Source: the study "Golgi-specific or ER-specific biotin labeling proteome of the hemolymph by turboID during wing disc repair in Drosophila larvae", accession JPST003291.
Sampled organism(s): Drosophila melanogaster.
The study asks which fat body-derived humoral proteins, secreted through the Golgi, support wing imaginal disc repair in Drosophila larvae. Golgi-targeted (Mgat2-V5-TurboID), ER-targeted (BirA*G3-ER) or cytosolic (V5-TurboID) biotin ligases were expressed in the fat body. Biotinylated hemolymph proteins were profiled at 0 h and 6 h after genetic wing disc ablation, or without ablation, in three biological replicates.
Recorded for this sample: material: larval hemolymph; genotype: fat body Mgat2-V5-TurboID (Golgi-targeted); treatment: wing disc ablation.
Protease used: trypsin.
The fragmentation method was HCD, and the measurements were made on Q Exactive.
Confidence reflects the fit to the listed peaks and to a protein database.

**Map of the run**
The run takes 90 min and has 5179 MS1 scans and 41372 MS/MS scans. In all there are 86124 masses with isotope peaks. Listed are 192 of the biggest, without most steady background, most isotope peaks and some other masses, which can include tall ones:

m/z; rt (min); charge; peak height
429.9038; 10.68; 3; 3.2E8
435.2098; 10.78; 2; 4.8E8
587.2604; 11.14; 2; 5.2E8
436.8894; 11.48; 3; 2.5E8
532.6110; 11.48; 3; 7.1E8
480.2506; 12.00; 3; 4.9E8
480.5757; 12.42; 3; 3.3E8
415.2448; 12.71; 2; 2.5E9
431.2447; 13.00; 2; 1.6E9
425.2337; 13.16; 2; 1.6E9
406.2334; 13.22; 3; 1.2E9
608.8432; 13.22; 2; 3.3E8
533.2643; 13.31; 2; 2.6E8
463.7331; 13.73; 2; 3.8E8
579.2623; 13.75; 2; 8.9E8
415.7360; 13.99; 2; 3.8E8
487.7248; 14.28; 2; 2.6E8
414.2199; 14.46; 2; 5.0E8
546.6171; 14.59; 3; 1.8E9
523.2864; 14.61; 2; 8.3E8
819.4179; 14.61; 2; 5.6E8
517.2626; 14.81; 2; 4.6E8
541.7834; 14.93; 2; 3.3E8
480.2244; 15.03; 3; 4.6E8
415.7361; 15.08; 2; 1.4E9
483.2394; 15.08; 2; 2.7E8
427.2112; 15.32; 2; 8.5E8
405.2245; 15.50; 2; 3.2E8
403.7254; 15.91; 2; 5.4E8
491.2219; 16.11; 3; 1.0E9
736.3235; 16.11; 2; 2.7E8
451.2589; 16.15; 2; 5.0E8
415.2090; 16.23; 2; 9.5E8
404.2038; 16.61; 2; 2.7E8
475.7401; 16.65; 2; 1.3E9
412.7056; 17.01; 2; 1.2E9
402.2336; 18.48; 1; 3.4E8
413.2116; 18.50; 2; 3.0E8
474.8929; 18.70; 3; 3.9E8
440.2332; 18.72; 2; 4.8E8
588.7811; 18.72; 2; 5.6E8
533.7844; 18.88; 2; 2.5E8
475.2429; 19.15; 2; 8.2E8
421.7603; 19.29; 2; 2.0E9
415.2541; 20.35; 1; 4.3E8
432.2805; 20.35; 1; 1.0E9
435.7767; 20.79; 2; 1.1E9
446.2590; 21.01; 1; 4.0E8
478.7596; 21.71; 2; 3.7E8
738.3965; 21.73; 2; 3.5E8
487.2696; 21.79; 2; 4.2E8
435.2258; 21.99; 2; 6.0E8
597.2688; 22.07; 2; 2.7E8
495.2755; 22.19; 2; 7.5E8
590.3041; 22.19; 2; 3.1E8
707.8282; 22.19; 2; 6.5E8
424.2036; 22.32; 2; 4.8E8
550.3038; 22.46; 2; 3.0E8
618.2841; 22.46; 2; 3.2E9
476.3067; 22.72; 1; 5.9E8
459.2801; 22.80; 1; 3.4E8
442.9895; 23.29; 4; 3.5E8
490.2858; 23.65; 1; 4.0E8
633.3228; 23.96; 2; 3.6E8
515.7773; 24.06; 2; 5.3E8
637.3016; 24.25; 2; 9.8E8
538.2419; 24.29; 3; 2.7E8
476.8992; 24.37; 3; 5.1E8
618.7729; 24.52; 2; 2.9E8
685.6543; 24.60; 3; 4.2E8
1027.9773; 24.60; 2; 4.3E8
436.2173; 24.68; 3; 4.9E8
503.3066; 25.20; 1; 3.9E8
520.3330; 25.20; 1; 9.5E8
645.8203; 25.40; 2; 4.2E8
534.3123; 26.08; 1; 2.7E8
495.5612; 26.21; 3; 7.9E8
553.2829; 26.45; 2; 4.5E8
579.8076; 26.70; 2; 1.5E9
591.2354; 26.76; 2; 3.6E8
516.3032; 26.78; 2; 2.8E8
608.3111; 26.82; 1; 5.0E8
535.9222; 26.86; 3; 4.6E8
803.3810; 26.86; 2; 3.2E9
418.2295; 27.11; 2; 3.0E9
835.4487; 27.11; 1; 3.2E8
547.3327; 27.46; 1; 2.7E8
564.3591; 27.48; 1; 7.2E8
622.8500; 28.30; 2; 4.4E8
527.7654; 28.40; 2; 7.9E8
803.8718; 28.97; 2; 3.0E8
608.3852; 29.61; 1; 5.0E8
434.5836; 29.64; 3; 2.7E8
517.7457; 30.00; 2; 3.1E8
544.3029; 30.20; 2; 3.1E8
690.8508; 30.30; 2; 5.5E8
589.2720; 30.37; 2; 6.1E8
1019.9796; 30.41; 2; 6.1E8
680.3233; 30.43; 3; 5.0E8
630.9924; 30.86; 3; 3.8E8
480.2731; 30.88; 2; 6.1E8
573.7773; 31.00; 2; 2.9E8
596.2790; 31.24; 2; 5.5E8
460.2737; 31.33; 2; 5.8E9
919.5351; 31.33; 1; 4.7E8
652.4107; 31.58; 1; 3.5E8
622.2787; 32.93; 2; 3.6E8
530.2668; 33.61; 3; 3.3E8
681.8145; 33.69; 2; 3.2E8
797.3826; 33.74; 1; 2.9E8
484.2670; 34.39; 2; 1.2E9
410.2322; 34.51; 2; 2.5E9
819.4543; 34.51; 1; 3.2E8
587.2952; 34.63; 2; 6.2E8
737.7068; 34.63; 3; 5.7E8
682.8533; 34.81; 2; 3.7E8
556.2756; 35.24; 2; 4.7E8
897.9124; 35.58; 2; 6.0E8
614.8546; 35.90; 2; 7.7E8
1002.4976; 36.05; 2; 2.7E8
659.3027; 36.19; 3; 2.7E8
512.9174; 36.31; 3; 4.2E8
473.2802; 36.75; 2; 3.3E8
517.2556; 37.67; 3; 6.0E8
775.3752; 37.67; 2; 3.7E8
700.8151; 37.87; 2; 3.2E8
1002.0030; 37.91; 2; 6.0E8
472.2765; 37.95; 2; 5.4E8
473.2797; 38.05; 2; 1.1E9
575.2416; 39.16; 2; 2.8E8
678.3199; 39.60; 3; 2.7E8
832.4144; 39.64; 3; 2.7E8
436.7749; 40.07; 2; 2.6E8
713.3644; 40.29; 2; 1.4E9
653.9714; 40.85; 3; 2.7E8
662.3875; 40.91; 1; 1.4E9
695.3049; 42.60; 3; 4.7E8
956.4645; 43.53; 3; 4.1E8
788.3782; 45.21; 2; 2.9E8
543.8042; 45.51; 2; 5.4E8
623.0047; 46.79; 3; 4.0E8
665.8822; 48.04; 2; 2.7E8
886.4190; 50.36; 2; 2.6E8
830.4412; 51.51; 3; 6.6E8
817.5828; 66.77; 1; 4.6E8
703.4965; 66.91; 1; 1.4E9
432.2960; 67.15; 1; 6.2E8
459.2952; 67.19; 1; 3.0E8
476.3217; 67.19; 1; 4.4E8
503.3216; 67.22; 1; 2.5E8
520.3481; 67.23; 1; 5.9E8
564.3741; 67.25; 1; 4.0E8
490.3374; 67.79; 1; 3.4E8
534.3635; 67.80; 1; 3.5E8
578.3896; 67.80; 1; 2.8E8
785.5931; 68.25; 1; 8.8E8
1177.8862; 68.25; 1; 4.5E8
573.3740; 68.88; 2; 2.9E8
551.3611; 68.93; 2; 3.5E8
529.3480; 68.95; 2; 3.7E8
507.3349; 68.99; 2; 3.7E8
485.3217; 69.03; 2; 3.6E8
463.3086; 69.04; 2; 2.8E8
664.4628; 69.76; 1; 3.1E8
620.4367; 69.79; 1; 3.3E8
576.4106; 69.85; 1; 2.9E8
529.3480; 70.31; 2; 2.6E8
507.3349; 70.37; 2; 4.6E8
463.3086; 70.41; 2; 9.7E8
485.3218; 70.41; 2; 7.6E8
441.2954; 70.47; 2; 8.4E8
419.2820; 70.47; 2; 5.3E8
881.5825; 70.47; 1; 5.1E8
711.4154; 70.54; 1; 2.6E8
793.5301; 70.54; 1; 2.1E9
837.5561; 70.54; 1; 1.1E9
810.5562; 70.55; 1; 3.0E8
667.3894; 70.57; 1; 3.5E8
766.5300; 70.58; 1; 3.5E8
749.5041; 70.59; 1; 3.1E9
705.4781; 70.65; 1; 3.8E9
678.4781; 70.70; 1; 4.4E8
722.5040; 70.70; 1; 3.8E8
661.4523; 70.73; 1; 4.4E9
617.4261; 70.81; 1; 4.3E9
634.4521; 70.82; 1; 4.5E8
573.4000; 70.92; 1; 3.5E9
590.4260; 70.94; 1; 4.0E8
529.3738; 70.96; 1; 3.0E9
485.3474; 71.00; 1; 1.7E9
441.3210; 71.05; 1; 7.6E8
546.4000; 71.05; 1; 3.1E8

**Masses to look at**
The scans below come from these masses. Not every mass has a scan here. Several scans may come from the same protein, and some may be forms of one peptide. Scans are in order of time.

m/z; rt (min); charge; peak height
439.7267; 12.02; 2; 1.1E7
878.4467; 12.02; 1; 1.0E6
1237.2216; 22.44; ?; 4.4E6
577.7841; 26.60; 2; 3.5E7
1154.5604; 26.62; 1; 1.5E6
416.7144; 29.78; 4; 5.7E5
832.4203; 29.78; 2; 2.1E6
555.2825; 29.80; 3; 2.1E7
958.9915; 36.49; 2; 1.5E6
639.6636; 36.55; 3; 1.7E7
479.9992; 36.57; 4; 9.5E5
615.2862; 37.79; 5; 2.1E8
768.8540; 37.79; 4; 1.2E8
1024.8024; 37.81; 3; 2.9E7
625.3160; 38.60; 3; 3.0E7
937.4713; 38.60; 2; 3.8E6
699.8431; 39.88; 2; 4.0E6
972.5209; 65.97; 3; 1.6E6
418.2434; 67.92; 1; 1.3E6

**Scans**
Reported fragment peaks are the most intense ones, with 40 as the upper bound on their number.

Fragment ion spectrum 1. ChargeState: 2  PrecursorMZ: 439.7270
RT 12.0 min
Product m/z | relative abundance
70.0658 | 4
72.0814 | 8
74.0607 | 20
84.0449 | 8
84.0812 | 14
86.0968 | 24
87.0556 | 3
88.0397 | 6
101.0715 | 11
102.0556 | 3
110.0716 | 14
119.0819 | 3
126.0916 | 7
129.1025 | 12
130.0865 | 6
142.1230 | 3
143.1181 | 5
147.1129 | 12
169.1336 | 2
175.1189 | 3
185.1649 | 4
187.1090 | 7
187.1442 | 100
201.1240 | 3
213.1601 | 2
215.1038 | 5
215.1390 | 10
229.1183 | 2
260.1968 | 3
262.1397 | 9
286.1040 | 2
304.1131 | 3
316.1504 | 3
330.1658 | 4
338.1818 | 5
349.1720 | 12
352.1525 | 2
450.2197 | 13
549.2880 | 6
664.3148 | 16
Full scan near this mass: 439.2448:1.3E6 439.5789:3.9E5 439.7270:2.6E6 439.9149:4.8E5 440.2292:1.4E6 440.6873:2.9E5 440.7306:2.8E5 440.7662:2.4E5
Sequence: TLDVTSDK
Confidence in the match: confident
Protein: Larval serum protein 2 (Lsp2, Q24388)
Explained peaks: 187.14 (a2) | 86.10 (Imm-L/I) | 74.06 (a1) | 664.31 (y6) | 84.08 (Imm-K-NH3) | 450.22 (y4) | 349.17 (y3) | 147.11 (y1) | 129.10 (y1-H2O) | 215.14 (b2) | 262.14 (y2) | 72.08 (Imm-V) | 187.11 (internal-DV-CO) | 549.29 (y5) | 130.09 (y1-NH3) | 88.04 (Imm-D) | 215.10 (internal-DV) | 330.17 (b3) | 316.15 (internal-DVT) | 201.12 (internal-VT) | 304.11 (internal-TSD) | 229.12 (internal-LD) | 286.10 (internal-TSD-H2O)

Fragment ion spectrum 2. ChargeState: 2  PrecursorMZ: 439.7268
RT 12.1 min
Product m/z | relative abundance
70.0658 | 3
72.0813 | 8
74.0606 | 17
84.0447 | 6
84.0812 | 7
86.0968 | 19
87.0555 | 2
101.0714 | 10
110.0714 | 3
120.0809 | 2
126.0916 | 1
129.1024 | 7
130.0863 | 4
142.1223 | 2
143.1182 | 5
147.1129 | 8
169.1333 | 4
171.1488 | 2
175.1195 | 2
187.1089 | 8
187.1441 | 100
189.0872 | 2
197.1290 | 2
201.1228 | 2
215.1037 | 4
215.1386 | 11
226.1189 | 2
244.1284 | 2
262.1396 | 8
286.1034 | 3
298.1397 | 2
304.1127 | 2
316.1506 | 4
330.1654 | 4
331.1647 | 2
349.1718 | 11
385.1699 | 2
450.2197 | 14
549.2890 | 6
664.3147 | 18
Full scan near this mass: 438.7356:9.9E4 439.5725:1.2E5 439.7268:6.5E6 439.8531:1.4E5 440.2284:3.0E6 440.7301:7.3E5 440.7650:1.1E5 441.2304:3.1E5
Same precursor as scan 1 and at about the same time. Shared peaks include that scan's b2, b3, y1, y2, y3, y4, y5 and y6.
Sequence: TLDVTSDK
Confidence in the match: confident
Protein: Larval serum protein 2 (Lsp2, Q24388)
Explained peaks: 187.14 (a2) | 86.10 (Imm-L/I) | 664.31 (y6) | 74.06 (a1) | 450.22 (y4) | 349.17 (y3) | 215.14 (b2) | 147.11 (y1) | 72.08 (Imm-V) | 187.11 (internal-DV-CO) | 262.14 (y2) | 129.10 (y1-H2O) | 84.08 (Imm-K-NH3) | 549.29 (y5) | 215.10 (internal-DV) | 330.17 (b3) | 130.09 (y1-NH3) | 316.15 (internal-DVT) | 286.10 (internal-TSD-H2O) | 304.11 (internal-TSD) | 331.16 (y3-H2O) | 197.13 (b2-H2O) | 201.12 (internal-VT) | 298.14 (internal-DVT-H2O) | 244.13 (y2-H2O) | 189.09 (internal-TS)

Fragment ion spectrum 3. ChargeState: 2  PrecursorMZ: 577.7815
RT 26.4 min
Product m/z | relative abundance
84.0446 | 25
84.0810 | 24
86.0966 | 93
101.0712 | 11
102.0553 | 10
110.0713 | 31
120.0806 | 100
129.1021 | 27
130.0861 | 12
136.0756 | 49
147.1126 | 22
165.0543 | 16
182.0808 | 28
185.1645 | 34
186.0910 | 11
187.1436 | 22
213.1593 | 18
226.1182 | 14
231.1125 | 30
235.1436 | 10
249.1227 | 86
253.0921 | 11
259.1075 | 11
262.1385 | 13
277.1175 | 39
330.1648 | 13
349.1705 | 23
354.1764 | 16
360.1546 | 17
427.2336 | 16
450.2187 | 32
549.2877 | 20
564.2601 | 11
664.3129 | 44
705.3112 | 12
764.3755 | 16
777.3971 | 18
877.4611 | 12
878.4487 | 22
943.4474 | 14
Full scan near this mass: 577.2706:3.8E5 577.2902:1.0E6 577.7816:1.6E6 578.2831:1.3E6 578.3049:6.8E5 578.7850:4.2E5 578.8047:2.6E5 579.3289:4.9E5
Against scan 1, this peptide measures about 276.11 Da heavier. The peaks in common include that scan's y1, y2, y3, y4, y5 and y6.
Sequence: EFTLDVTSDK
Confidence in the match: confident
Protein: Larval serum protein 2 (Lsp2, Q24388)
Explained peaks: 120.08 (Imm-F) | 86.10 (Imm-L/I) | 249.12 (a2) | 664.31 (y6) | 277.12 (b2) | 450.22 (y4) | 129.10 (y1-H2O) | 84.04 (Imm-E-H2O) | 84.08 (Imm-K-NH3) | 349.17 (y3) | 878.45 (y8) | 147.11 (y1) | 549.29 (y5) | 777.40 (y7) | 360.15 (b3-H2O) | 330.16 (internal-TLD) | 262.14 (y2) | 130.09 (y1-NH3) | 259.11 (b2-H2O) | 102.06 (a1)

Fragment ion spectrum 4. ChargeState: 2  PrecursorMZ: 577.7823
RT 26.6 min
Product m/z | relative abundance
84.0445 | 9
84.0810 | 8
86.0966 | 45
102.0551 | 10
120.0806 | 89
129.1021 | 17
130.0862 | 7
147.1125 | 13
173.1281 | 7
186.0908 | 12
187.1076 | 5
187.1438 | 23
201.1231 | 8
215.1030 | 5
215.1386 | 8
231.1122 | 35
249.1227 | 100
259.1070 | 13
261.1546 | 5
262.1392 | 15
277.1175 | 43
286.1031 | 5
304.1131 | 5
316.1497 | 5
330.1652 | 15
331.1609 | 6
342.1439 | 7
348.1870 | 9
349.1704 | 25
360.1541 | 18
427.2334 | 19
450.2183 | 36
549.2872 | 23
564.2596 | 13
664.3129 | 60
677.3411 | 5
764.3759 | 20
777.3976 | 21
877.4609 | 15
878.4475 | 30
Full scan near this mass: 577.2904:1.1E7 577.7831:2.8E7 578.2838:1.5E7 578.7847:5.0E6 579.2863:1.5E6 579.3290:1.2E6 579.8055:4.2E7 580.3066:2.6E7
The same precursor as scan 3 and at about the same time. Recurring here: scan 3's y1, y2, y3, y4, y5, y6, y7 and y8.
Sequence: EFTLDVTSDK
Confidence in the match: confident
Protein: Larval serum protein 2 (Lsp2, Q24388)
Explained peaks: 249.12 (a2) | 120.08 (Imm-F) | 664.31 (y6) | 86.10 (Imm-L/I) | 277.12 (b2) | 450.22 (y4) | 878.45 (y8) | 349.17 (y3) | 549.29 (y5) | 187.14 (internal-TL-CO) | 777.40 (y7) | 360.15 (b3-H2O) | 129.10 (y1-H2O) | 262.14 (y2) | 330.17 (internal-TLD) | 259.11 (b2-H2O) | 147.11 (y1) | 102.06 (a1) | 84.04 (Imm-E-H2O) | 84.08 (Imm-K-NH3) | 215.14 (internal-TL) | 201.12 (internal-VT) | 130.09 (y1-NH3) | 173.13 (internal-VT-CO) | 331.16 (y3-H2O) | 304.11 (internal-TSD) | 215.10 (internal-DV) | 286.10 (internal-TSD-H2O) | 316.15 (internal-DVT) | 187.11 (internal-DV-CO)

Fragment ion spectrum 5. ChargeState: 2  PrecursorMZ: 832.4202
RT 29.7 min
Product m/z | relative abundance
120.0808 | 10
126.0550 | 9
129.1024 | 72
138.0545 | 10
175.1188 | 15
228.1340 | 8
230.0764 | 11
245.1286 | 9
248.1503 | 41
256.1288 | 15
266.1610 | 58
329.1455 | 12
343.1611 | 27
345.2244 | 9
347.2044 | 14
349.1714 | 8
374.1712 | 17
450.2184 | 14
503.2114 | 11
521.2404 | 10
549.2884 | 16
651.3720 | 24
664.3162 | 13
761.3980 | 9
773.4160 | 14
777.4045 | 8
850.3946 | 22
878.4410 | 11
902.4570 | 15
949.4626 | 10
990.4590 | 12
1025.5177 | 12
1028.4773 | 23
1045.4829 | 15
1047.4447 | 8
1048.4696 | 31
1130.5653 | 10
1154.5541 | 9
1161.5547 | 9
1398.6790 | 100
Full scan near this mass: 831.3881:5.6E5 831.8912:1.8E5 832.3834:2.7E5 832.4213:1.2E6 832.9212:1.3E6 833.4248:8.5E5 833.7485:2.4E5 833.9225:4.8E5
Relative to scan 4, this peptide measures about 509.28 Da heavier. The peaks in common include that scan's y3, y4, y5, y6, y7 and y8.
Sequence: HKPFEFTLDVTSDK
Confidence in the match: confident
Protein: Larval serum protein 2 (Lsp2, Q24388)
Explained peaks: 1398.68 (y12) | 129.10 (y1-H2O) | 266.16 (b2) | 248.15 (b2-H2O) | 374.17 (internal-PFE) | 549.29 (y5) | 450.22 (y4) | 664.32 (y6) | 1025.52 (y9) | 878.44 (y8) | 120.08 (Imm-F) | 521.24 (internal-PFEF) | 1154.55 (y10) | 245.13 (internal-PF) | 349.17 (y3) | 777.40 (y7)

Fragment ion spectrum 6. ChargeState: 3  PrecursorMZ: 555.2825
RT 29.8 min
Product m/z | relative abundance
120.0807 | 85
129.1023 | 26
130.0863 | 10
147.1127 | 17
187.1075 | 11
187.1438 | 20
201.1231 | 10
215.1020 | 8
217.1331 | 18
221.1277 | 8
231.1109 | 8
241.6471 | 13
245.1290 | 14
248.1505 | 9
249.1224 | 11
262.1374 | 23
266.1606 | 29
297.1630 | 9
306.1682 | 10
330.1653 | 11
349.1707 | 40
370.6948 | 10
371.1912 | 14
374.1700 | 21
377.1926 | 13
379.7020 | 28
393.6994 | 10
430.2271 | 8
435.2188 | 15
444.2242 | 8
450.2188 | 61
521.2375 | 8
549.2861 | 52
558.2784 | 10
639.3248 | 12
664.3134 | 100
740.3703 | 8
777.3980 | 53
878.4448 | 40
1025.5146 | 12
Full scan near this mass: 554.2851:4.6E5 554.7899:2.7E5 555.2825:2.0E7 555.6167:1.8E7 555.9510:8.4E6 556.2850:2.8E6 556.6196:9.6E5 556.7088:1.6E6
The same neutral mass as scan 5, at another charge and at about the same time. Recurring here: scan 5's b2, y3, y4, y5, y6, y7, y8 and y9.
Sequence: HKPFEFTLDVTSDK
Confidence in the match: confident
Protein: Larval serum protein 2 (Lsp2, Q24388)
Explained peaks: 664.31 (y6) | 120.08 (Imm-F) | 450.22 (y4) | 777.40 (y7) | 549.29 (y5) | 878.44 (y8) | 349.17 (y3) | 266.16 (b2) | 129.10 (y1-H2O) | 262.14 (y2) | 374.17 (internal-PFE) | 217.13 (internal-PF-CO) | 147.11 (y1) | 435.22 (b7-H2O++) | 245.13 (internal-PF) | 639.32 (b5) | 1025.51 (y9) | 187.11 (internal-DV-CO) | 330.17 (internal-TLD) | 249.12 (internal-FT) | 393.70 (b6++) | 558.28 (b9++) | 130.09 (y1-NH3) | 201.12 (internal-VT) | 248.15 (b2-H2O) | 215.10 (internal-DV) | 521.24 (internal-PFEF) | 444.22 (b7++) | 221.13 (internal-FT-CO) | 231.11 (internal-FT-H2O)

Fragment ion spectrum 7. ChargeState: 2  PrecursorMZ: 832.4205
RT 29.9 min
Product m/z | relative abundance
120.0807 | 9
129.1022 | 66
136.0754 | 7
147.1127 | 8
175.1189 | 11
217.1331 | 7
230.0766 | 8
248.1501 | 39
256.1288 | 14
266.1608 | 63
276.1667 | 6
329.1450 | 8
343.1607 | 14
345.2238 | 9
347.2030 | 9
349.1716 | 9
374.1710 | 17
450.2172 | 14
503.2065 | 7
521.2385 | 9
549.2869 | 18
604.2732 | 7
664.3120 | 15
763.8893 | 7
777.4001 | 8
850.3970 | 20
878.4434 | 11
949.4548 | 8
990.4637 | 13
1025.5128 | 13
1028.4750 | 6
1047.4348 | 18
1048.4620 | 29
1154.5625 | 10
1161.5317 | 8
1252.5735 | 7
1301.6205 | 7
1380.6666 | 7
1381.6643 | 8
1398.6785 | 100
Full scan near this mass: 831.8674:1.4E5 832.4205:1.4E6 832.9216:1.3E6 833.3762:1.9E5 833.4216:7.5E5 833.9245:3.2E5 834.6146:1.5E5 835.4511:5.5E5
The same precursor as scan 5 and at about the same time. Shared peaks include that scan's y4, y5, y6, y7, y8, y9, y10 and y12.
Sequence: HKPFEFTLDVTSDK
Confidence in the match: confident
Protein: Larval serum protein 2 (Lsp2, Q24388)
Explained peaks: 1398.68 (y12) | 129.10 (y1-H2O) | 266.16 (b2) | 248.15 (b2-H2O) | 549.29 (y5) | 374.17 (internal-PFE) | 664.31 (y6) | 450.22 (y4) | 1025.51 (y9) | 878.44 (y8) | 1154.56 (y10) | 521.24 (internal-PFEF) | 120.08 (Imm-F) | 349.17 (y3) | 147.11 (y1) | 1381.66 (y12-H2O isotope) | 777.40 (y7) | 763.89 (y13++) | 1301.62 (y11) | 1380.67 (y12-H2O)

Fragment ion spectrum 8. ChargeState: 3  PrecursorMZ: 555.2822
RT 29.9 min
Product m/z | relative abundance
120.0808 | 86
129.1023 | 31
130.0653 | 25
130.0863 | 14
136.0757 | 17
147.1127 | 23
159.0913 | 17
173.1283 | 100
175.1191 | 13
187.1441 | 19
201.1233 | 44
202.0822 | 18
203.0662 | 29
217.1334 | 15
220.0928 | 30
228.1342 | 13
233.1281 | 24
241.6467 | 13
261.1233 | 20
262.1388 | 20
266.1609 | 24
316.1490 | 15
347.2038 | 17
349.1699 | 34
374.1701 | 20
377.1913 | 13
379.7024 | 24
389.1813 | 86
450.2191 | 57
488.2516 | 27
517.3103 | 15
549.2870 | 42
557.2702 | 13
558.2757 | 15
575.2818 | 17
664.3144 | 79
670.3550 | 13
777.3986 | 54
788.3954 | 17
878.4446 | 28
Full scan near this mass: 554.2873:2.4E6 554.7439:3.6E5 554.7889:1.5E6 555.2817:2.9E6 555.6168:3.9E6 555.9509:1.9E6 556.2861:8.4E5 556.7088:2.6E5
Same precursor as scan 6 and at about the same time. The peaks in common include that scan's y1, y2, y3, y4, y5, y6, y7 and y8.
Sequence: HKPFEFTLDVTSDK
Confidence in the match: confident
Protein: Larval serum protein 2 (Lsp2, Q24388)
Explained peaks: 173.13 (internal-VT-CO) | 120.08 (Imm-F) | 664.31 (y6) | 450.22 (y4) | 777.40 (y7) | 201.12 (internal-VT) | 549.29 (y5) | 349.17 (y3) | 129.10 (y1-H2O) | 203.07 (internal-SD) | 878.44 (y8) | 266.16 (b2) | 147.11 (y1) | 374.17 (internal-PFE) | 262.14 (y2) | 316.15 (internal-DVT) | 558.28 (b9++) | 130.09 (y1-NH3)

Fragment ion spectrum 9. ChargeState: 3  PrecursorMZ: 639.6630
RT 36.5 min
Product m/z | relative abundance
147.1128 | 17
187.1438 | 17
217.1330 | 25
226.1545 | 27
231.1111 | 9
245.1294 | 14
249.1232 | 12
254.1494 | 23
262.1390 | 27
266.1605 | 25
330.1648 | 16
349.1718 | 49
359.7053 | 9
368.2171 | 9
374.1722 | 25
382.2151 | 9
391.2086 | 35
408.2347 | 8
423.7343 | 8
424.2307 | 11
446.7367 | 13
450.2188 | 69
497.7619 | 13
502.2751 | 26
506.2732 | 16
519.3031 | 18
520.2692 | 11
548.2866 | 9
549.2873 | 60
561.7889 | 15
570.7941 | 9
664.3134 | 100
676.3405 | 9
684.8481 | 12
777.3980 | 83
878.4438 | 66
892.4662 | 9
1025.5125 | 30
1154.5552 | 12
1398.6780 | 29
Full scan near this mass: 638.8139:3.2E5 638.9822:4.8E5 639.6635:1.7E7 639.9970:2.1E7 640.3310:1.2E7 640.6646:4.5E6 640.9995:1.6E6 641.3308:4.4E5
Relative to scan 7, this peptide measures about 253.14 Da heavier. The peaks in common include that scan's y4, y5, y6, y7, y8, y9, y10 and y12. Shifted by that mass: that scan's b2 to 519.30 (b4 here).
Sequence: (+26.02)-LNHKPFEFTLDVTSDK
Confidence in the match: fairly confident
Protein: Larval serum protein 2 (Lsp2, Q24388)
Explained peaks: 664.31 (y6) | 777.40 (y7) | 450.22 (y4) | 878.44 (y8) | 549.29 (y5) | 349.17 (y3) | 391.21 (b3) | 1025.51 (y9) | 1398.68 (y12) | 226.15 (a2) | 262.14 (y2) | 502.28 (b4-NH3) | 266.16 (internal-HK) | 217.13 (internal-PF-CO) | 374.17 (internal-PFE) | 254.15 (b2) | 519.30 (b4) | 147.11 (y1) | 330.16 (internal-TLD) | 561.79 (b9-H2O++) | 245.13 (internal-PF) | 446.74 (b7++) | 249.12 (internal-FT) | 684.85 (b11++) | 1154.56 (y10) | 520.27 (b8++) | 892.47 (b7) | 570.79 (b9++) | 676.34 (b11-NH3++) | 231.11 (internal-FT-H2O) | 382.22 (b6++)

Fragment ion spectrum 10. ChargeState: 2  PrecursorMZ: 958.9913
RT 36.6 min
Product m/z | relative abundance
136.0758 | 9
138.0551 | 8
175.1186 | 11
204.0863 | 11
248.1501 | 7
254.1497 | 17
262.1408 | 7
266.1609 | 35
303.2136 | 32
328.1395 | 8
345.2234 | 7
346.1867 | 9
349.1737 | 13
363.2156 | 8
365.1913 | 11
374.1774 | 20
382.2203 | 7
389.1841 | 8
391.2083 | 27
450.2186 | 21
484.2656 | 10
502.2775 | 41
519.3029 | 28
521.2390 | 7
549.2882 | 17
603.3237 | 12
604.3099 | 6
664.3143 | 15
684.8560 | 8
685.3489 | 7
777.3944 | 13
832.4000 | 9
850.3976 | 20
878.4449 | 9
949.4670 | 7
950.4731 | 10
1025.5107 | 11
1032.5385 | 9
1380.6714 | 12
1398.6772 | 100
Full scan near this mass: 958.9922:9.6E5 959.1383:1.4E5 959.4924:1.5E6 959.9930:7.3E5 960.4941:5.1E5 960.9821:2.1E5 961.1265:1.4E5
The same neutral mass as scan 9, at another charge and at about the same time. Shared peaks include scan 9's y3, y4, y5, y6, y7, y8, y9 and y12.
Sequence: (+26.02)-LNHKPFEFTLDVTSDK
Confidence in the match: fairly confident
Protein: Larval serum protein 2 (Lsp2, Q24388)
Explained peaks: 1398.68 (y12) | 502.28 (b4-NH3) | 266.16 (internal-HK) | 519.30 (b4) | 391.21 (b3) | 450.22 (y4) | 374.18 (b3-NH3) | 254.15 (b2) | 549.29 (y5) | 664.31 (y6) | 349.17 (y3) | 777.39 (y7) | 1380.67 (y12-H2O) | 1025.51 (y9) | 950.47 (precursor-NH3++) | 878.44 (y8) | 684.86 (b11++) | 363.22 (a3) | 262.14 (y2) | 521.24 (internal-PFEF)

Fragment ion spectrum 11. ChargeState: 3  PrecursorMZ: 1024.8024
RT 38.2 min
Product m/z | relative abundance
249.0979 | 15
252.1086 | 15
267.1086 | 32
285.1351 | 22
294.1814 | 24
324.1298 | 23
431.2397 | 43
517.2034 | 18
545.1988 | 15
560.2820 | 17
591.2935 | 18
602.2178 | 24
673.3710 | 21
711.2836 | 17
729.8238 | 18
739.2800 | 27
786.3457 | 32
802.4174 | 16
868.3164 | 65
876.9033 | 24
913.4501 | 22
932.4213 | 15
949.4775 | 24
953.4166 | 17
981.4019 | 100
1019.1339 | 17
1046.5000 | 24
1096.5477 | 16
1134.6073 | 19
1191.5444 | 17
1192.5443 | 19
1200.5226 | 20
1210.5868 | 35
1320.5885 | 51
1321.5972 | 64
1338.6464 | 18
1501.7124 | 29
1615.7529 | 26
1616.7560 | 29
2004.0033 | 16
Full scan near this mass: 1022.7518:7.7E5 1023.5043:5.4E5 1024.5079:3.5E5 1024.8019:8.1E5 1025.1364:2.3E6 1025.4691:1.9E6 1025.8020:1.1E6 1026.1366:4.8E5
Sequence: YDEHGHEIPLEHNYQNFFELEHFK
Confidence in the match: confident
Protein: Larval serum protein 2 (Lsp2, Q24388)
Explained peaks: 981.40 (b8) | 868.32 (b7) | 1321.60 (b11 isotope) | 1320.59 (b11) | 431.24 (y3) | 1210.59 (y9) | 786.35 (b13++) | 267.11 (internal-EH) | 1501.71 (y11) | 1616.76 (y12 isotope) | 739.28 (b6) | 1615.75 (y12) | 294.18 (y2) | 949.48 (y7) | 602.22 (b5) | 876.90 (y13++) | 1046.50 (y16++) | 324.13 (internal-EHG) | 285.14 (internal-HF) | 673.37 (y5) | 1200.52 (b19++) | 1192.54 (b10 isotope) | 1338.65 (y10) | 517.20 (a4) | 1019.13 (precursor-NH3+++) | 953.42 (a8) | 1191.54 (b10) | 711.28 (a6) | 560.28 (y4) | 1096.55 (y8) | 802.42 (y6) | 252.11 (internal-HN) | 249.10 (internal-EH-H2O) | 932.42 (y14-H2O++) | 545.20 (b4)

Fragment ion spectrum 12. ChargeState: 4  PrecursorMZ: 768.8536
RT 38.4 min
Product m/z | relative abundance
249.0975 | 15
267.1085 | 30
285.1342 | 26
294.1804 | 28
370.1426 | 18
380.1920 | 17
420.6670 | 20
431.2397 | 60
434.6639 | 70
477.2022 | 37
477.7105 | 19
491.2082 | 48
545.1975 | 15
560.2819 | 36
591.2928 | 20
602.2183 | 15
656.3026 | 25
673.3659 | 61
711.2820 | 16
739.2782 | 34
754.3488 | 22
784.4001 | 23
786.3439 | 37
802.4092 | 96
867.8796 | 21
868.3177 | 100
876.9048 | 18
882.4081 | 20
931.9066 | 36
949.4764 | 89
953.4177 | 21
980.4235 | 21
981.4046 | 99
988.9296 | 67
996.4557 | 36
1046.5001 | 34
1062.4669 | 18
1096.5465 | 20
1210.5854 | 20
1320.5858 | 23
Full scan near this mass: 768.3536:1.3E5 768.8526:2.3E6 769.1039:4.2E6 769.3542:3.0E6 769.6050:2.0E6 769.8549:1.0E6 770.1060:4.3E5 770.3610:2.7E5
The same neutral mass as scan 11, at another charge and at about the same time. Shared peaks include scan 11's y4, y5, y6, y7, y8, y9, y13++ and y16++.
Sequence: YDEHGHEIPLEHNYQNFFELEHFK
Confidence in the match: confident
Protein: Larval serum protein 2 (Lsp2, Q24388)
Explained peaks: 868.32 (b7) | 981.40 (b8) | 802.41 (y6) | 949.48 (y7) | 434.66 (b7++) | 988.93 (b16++) | 673.37 (y5) | 431.24 (y3) | 491.21 (b8++) | 786.34 (b13++) | 931.91 (b15++) | 560.28 (y4) | 739.28 (b6) | 1046.50 (y16++) | 267.11 (internal-EH) | 294.18 (y2) | 285.13 (internal-HF) | 1320.59 (b11) | 784.40 (y6-H2O) | 754.35 (internal-PLEHNY) | 867.88 (b14++) | 980.42 (b16-NH3++) | 1096.55 (y8) | 1210.59 (y9) | 370.14 (b6++) | 876.90 (y13++) | 1062.47 (b17++) | 380.19 (internal-HEI) | 711.28 (a6) | 602.22 (b5) | 249.10 (internal-EH-H2O) | 545.20 (b4)

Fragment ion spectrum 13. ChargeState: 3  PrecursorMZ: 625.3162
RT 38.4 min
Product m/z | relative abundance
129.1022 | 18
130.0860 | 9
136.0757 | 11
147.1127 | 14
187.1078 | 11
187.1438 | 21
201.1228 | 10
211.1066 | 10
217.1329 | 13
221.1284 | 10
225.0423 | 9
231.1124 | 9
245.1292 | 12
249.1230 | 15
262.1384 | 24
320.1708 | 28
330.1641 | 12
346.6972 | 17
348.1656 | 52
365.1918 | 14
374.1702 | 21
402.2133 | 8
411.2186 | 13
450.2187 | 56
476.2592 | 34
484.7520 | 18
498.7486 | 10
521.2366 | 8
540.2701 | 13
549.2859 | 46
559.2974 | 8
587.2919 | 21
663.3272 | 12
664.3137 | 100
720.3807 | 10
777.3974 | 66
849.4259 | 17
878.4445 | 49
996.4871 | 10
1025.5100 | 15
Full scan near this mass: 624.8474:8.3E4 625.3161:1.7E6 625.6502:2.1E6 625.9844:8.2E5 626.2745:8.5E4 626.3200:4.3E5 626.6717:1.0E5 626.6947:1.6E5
Relative to scan 9, the neutral mass is about 43.04 Da lighter. The peaks in common include scan 9's y1, y2, y4, y5, y6, y7, y8 and y9. Moved by the same mass, divided by the ion's charge: that scan's b2 to 211.11, b3 to 348.17, b4 to 476.26, b7 to 849.43, b8++ to 498.75.
Sequence: LN(-17.03)HKPFEFTLDVTSDK
Confidence in the match: leaning
Protein: Larval serum protein 2 (Lsp2, Q24388), if the peptide is right
Explained peaks: 664.31 (y6) | 777.40 (y7) | 450.22 (y4) | 348.17 (b3) | 878.44 (y8) | 549.29 (y5) | 476.26 (b4) | 320.17 (a3) | 262.14 (y2) | 374.17 (internal-PFE) | 129.10 (y1-H2O) | 849.43 (b7) | 1025.51 (y9) | 249.12 (internal-FT) | 147.11 (y1) | 217.13 (internal-PF-CO) | 540.27 (b9-H2O++) | 663.33 (b11++) | 330.16 (internal-TLD) | 245.13 (internal-PF) | 498.75 (b8++) | 996.49 (b8) | 211.11 (b2) | 201.12 (internal-VT) | 221.13 (internal-FT-CO) | 720.38 (b6) | 231.11 (internal-FT-H2O) | 130.09 (y1-NH3) | 521.24 (internal-PFEF)

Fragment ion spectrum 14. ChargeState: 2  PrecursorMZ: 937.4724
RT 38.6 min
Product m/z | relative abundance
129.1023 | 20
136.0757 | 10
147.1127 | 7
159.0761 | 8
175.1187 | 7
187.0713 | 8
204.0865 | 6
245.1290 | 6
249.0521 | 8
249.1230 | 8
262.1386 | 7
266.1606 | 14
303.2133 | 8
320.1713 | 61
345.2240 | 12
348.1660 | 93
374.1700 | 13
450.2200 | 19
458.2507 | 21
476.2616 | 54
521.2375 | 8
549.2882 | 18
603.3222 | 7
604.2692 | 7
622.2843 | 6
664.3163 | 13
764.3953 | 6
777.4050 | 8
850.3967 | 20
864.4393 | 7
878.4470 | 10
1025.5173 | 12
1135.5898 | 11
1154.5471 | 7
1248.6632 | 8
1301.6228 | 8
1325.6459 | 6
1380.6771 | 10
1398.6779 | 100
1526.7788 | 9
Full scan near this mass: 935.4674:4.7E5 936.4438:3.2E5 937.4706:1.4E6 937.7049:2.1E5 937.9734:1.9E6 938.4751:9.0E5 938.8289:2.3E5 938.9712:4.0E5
Against scan 9, the neutral mass is about 43.04 Da lighter. Recurring here: scan 9's y4, y5, y6, y7, y8, y9, y10 and y12. Shifted by that mass: that scan's b3 to 348.17, b4 to 476.26.
Sequence: LN(-17.03)HKPFEFTLDVTSDK
Confidence in the match: leaning
Protein: Larval serum protein 2 (Lsp2, Q24388), if the peptide is right
Explained peaks: 1398.68 (y12) | 348.17 (b3) | 320.17 (a3) | 476.26 (b4) | 458.25 (b4-H2O) | 129.10 (y1-H2O) | 450.22 (y4) | 549.29 (y5) | 266.16 (internal-HK) | 374.17 (internal-PFE) | 664.32 (y6) | 1025.52 (y9) | 1380.68 (y12-H2O) | 878.45 (y8) | 1526.78 (y13) | 249.12 (internal-FT) | 1301.62 (y11) | 521.24 (internal-PFEF) | 777.41 (y7) | 147.11 (y1) | 262.14 (y2) | 1154.55 (y10) | 1325.65 (b11) | 245.13 (internal-PF) | 622.28 (internal-PFEFT)

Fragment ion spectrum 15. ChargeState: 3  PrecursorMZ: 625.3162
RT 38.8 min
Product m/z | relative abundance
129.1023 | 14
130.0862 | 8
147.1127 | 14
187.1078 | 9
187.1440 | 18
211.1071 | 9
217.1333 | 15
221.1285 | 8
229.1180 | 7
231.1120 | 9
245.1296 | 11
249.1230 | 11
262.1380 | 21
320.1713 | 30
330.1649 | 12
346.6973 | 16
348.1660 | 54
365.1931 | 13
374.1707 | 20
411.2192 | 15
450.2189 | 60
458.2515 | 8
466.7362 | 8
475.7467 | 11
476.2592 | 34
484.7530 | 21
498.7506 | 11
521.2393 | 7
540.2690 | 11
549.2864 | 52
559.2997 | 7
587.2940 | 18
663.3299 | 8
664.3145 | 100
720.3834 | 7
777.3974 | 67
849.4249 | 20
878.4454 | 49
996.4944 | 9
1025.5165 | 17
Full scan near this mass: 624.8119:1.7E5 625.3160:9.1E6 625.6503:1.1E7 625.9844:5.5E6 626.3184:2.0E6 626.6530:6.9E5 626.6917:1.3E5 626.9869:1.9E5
Against scan 9, this peptide measures about 43.04 Da lighter. Shared peaks include scan 9's y1, y2, y4, y5, y6, y7, y8 and y9. Moved by the same mass, divided by the ion's charge: that scan's b2 to 211.11, b3 to 348.17, b4 to 476.26, b7 to 849.42, b8++ to 498.75.
Sequence: LN(-17.03)HKPFEFTLDVTSDK
Confidence in the match: tentative
Protein: Larval serum protein 2 (Lsp2, Q24388), if the peptide is right
Explained peaks: 664.31 (y6) | 777.40 (y7) | 450.22 (y4) | 348.17 (b3) | 549.29 (y5) | 878.45 (y8) | 476.26 (b4) | 320.17 (a3) | 262.14 (y2) | 374.17 (internal-PFE) | 849.42 (b7) | 1025.52 (y9) | 217.13 (internal-PF-CO) | 147.11 (y1) | 129.10 (y1-H2O) | 330.16 (internal-TLD) | 498.75 (b8++) | 540.27 (b9-H2O++) | 245.13 (internal-PF) | 249.12 (internal-FT) | 231.11 (internal-FT-H2O) | 996.49 (b8) | 211.11 (b2) | 663.33 (b11++) | 458.25 (b4-H2O) | 221.13 (internal-FT-CO) | 130.09 (y1-NH3) | 521.24 (internal-PFEF) | 720.38 (b6) | 229.12 (internal-LD)

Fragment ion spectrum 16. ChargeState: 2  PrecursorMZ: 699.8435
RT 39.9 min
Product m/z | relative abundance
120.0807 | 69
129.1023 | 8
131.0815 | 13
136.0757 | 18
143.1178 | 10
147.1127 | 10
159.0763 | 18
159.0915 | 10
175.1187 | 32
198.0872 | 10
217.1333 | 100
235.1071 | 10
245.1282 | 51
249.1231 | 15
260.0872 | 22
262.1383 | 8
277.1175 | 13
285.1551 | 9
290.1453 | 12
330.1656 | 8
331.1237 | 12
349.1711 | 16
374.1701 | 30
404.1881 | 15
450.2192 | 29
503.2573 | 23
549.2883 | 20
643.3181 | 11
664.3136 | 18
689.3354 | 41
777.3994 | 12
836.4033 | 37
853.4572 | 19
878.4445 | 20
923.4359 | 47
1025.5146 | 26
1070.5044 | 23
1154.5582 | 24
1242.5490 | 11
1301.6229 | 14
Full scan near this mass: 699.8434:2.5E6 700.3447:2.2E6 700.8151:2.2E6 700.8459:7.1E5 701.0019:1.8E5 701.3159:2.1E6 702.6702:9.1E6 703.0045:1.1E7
Relative to scan 4, this peptide measures about 244.12 Da heavier. The peaks in common include that scan's y1, y2, y3, y4, y5, y6, y7 and y8.
Sequence: PFEFTLDVTSDK
Confidence in the match: confident
Protein: Larval serum protein 2 (Lsp2, Q24388)
Explained peaks: 217.13 (a2) | 120.08 (Imm-F) | 245.13 (b2) | 374.17 (b3) | 450.22 (y4) | 1025.51 (y9) | 1154.56 (y10) | 878.44 (y8) | 549.29 (y5) | 664.31 (y6) | 349.17 (y3) | 249.12 (internal-FT) | 1301.62 (y11) | 277.12 (internal-FE) | 777.40 (y7) | 147.11 (y1) | 129.10 (y1-H2O) | 262.14 (y2) | 330.17 (internal-TLD)

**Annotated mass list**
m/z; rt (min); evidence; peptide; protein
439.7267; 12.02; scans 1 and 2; TLDVTSDK; Lsp2
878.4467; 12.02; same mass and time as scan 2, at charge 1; TLDVTSDK; Lsp2
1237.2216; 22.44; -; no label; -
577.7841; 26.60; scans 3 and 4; EFTLDVTSDK; Lsp2
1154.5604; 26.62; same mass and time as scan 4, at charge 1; EFTLDVTSDK; Lsp2
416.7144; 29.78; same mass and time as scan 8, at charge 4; HKPFEFTLDVTSDK; Lsp2
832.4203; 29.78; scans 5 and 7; HKPFEFTLDVTSDK; Lsp2
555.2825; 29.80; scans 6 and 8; HKPFEFTLDVTSDK; Lsp2
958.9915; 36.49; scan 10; (+26.02)-LNHKPFEFTLDVTSDK; Lsp2
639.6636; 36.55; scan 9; (+26.02)-LNHKPFEFTLDVTSDK; Lsp2
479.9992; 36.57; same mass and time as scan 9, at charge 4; (+26.02)-LNHKPFEFTLDVTSDK; Lsp2
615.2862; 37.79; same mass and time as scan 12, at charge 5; YDEHGHEIPLEHNYQNFFELEHFK; Lsp2
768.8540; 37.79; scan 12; YDEHGHEIPLEHNYQNFFELEHFK; Lsp2
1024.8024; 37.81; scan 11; YDEHGHEIPLEHNYQNFFELEHFK; Lsp2
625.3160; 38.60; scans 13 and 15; LN(-17.03)HKPFEFTLDVTSDK (uncertain); Lsp2, if the peptide is right
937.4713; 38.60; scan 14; LN(-17.03)HKPFEFTLDVTSDK (uncertain); Lsp2, if the peptide is right
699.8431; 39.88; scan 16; PFEFTLDVTSDK; Lsp2
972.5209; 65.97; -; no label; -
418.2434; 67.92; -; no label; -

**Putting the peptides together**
- Scans 1, 2, 3, 4, 5, 6, 7, 8, 9, 10, 11, 12 and 16: 6 peptides of Larval serum protein 2 (Lsp2, Q24388). These scans cover residues 502-517 and 531-554 of its 701 residues. Scans 13, 14 and 15 may belong here too.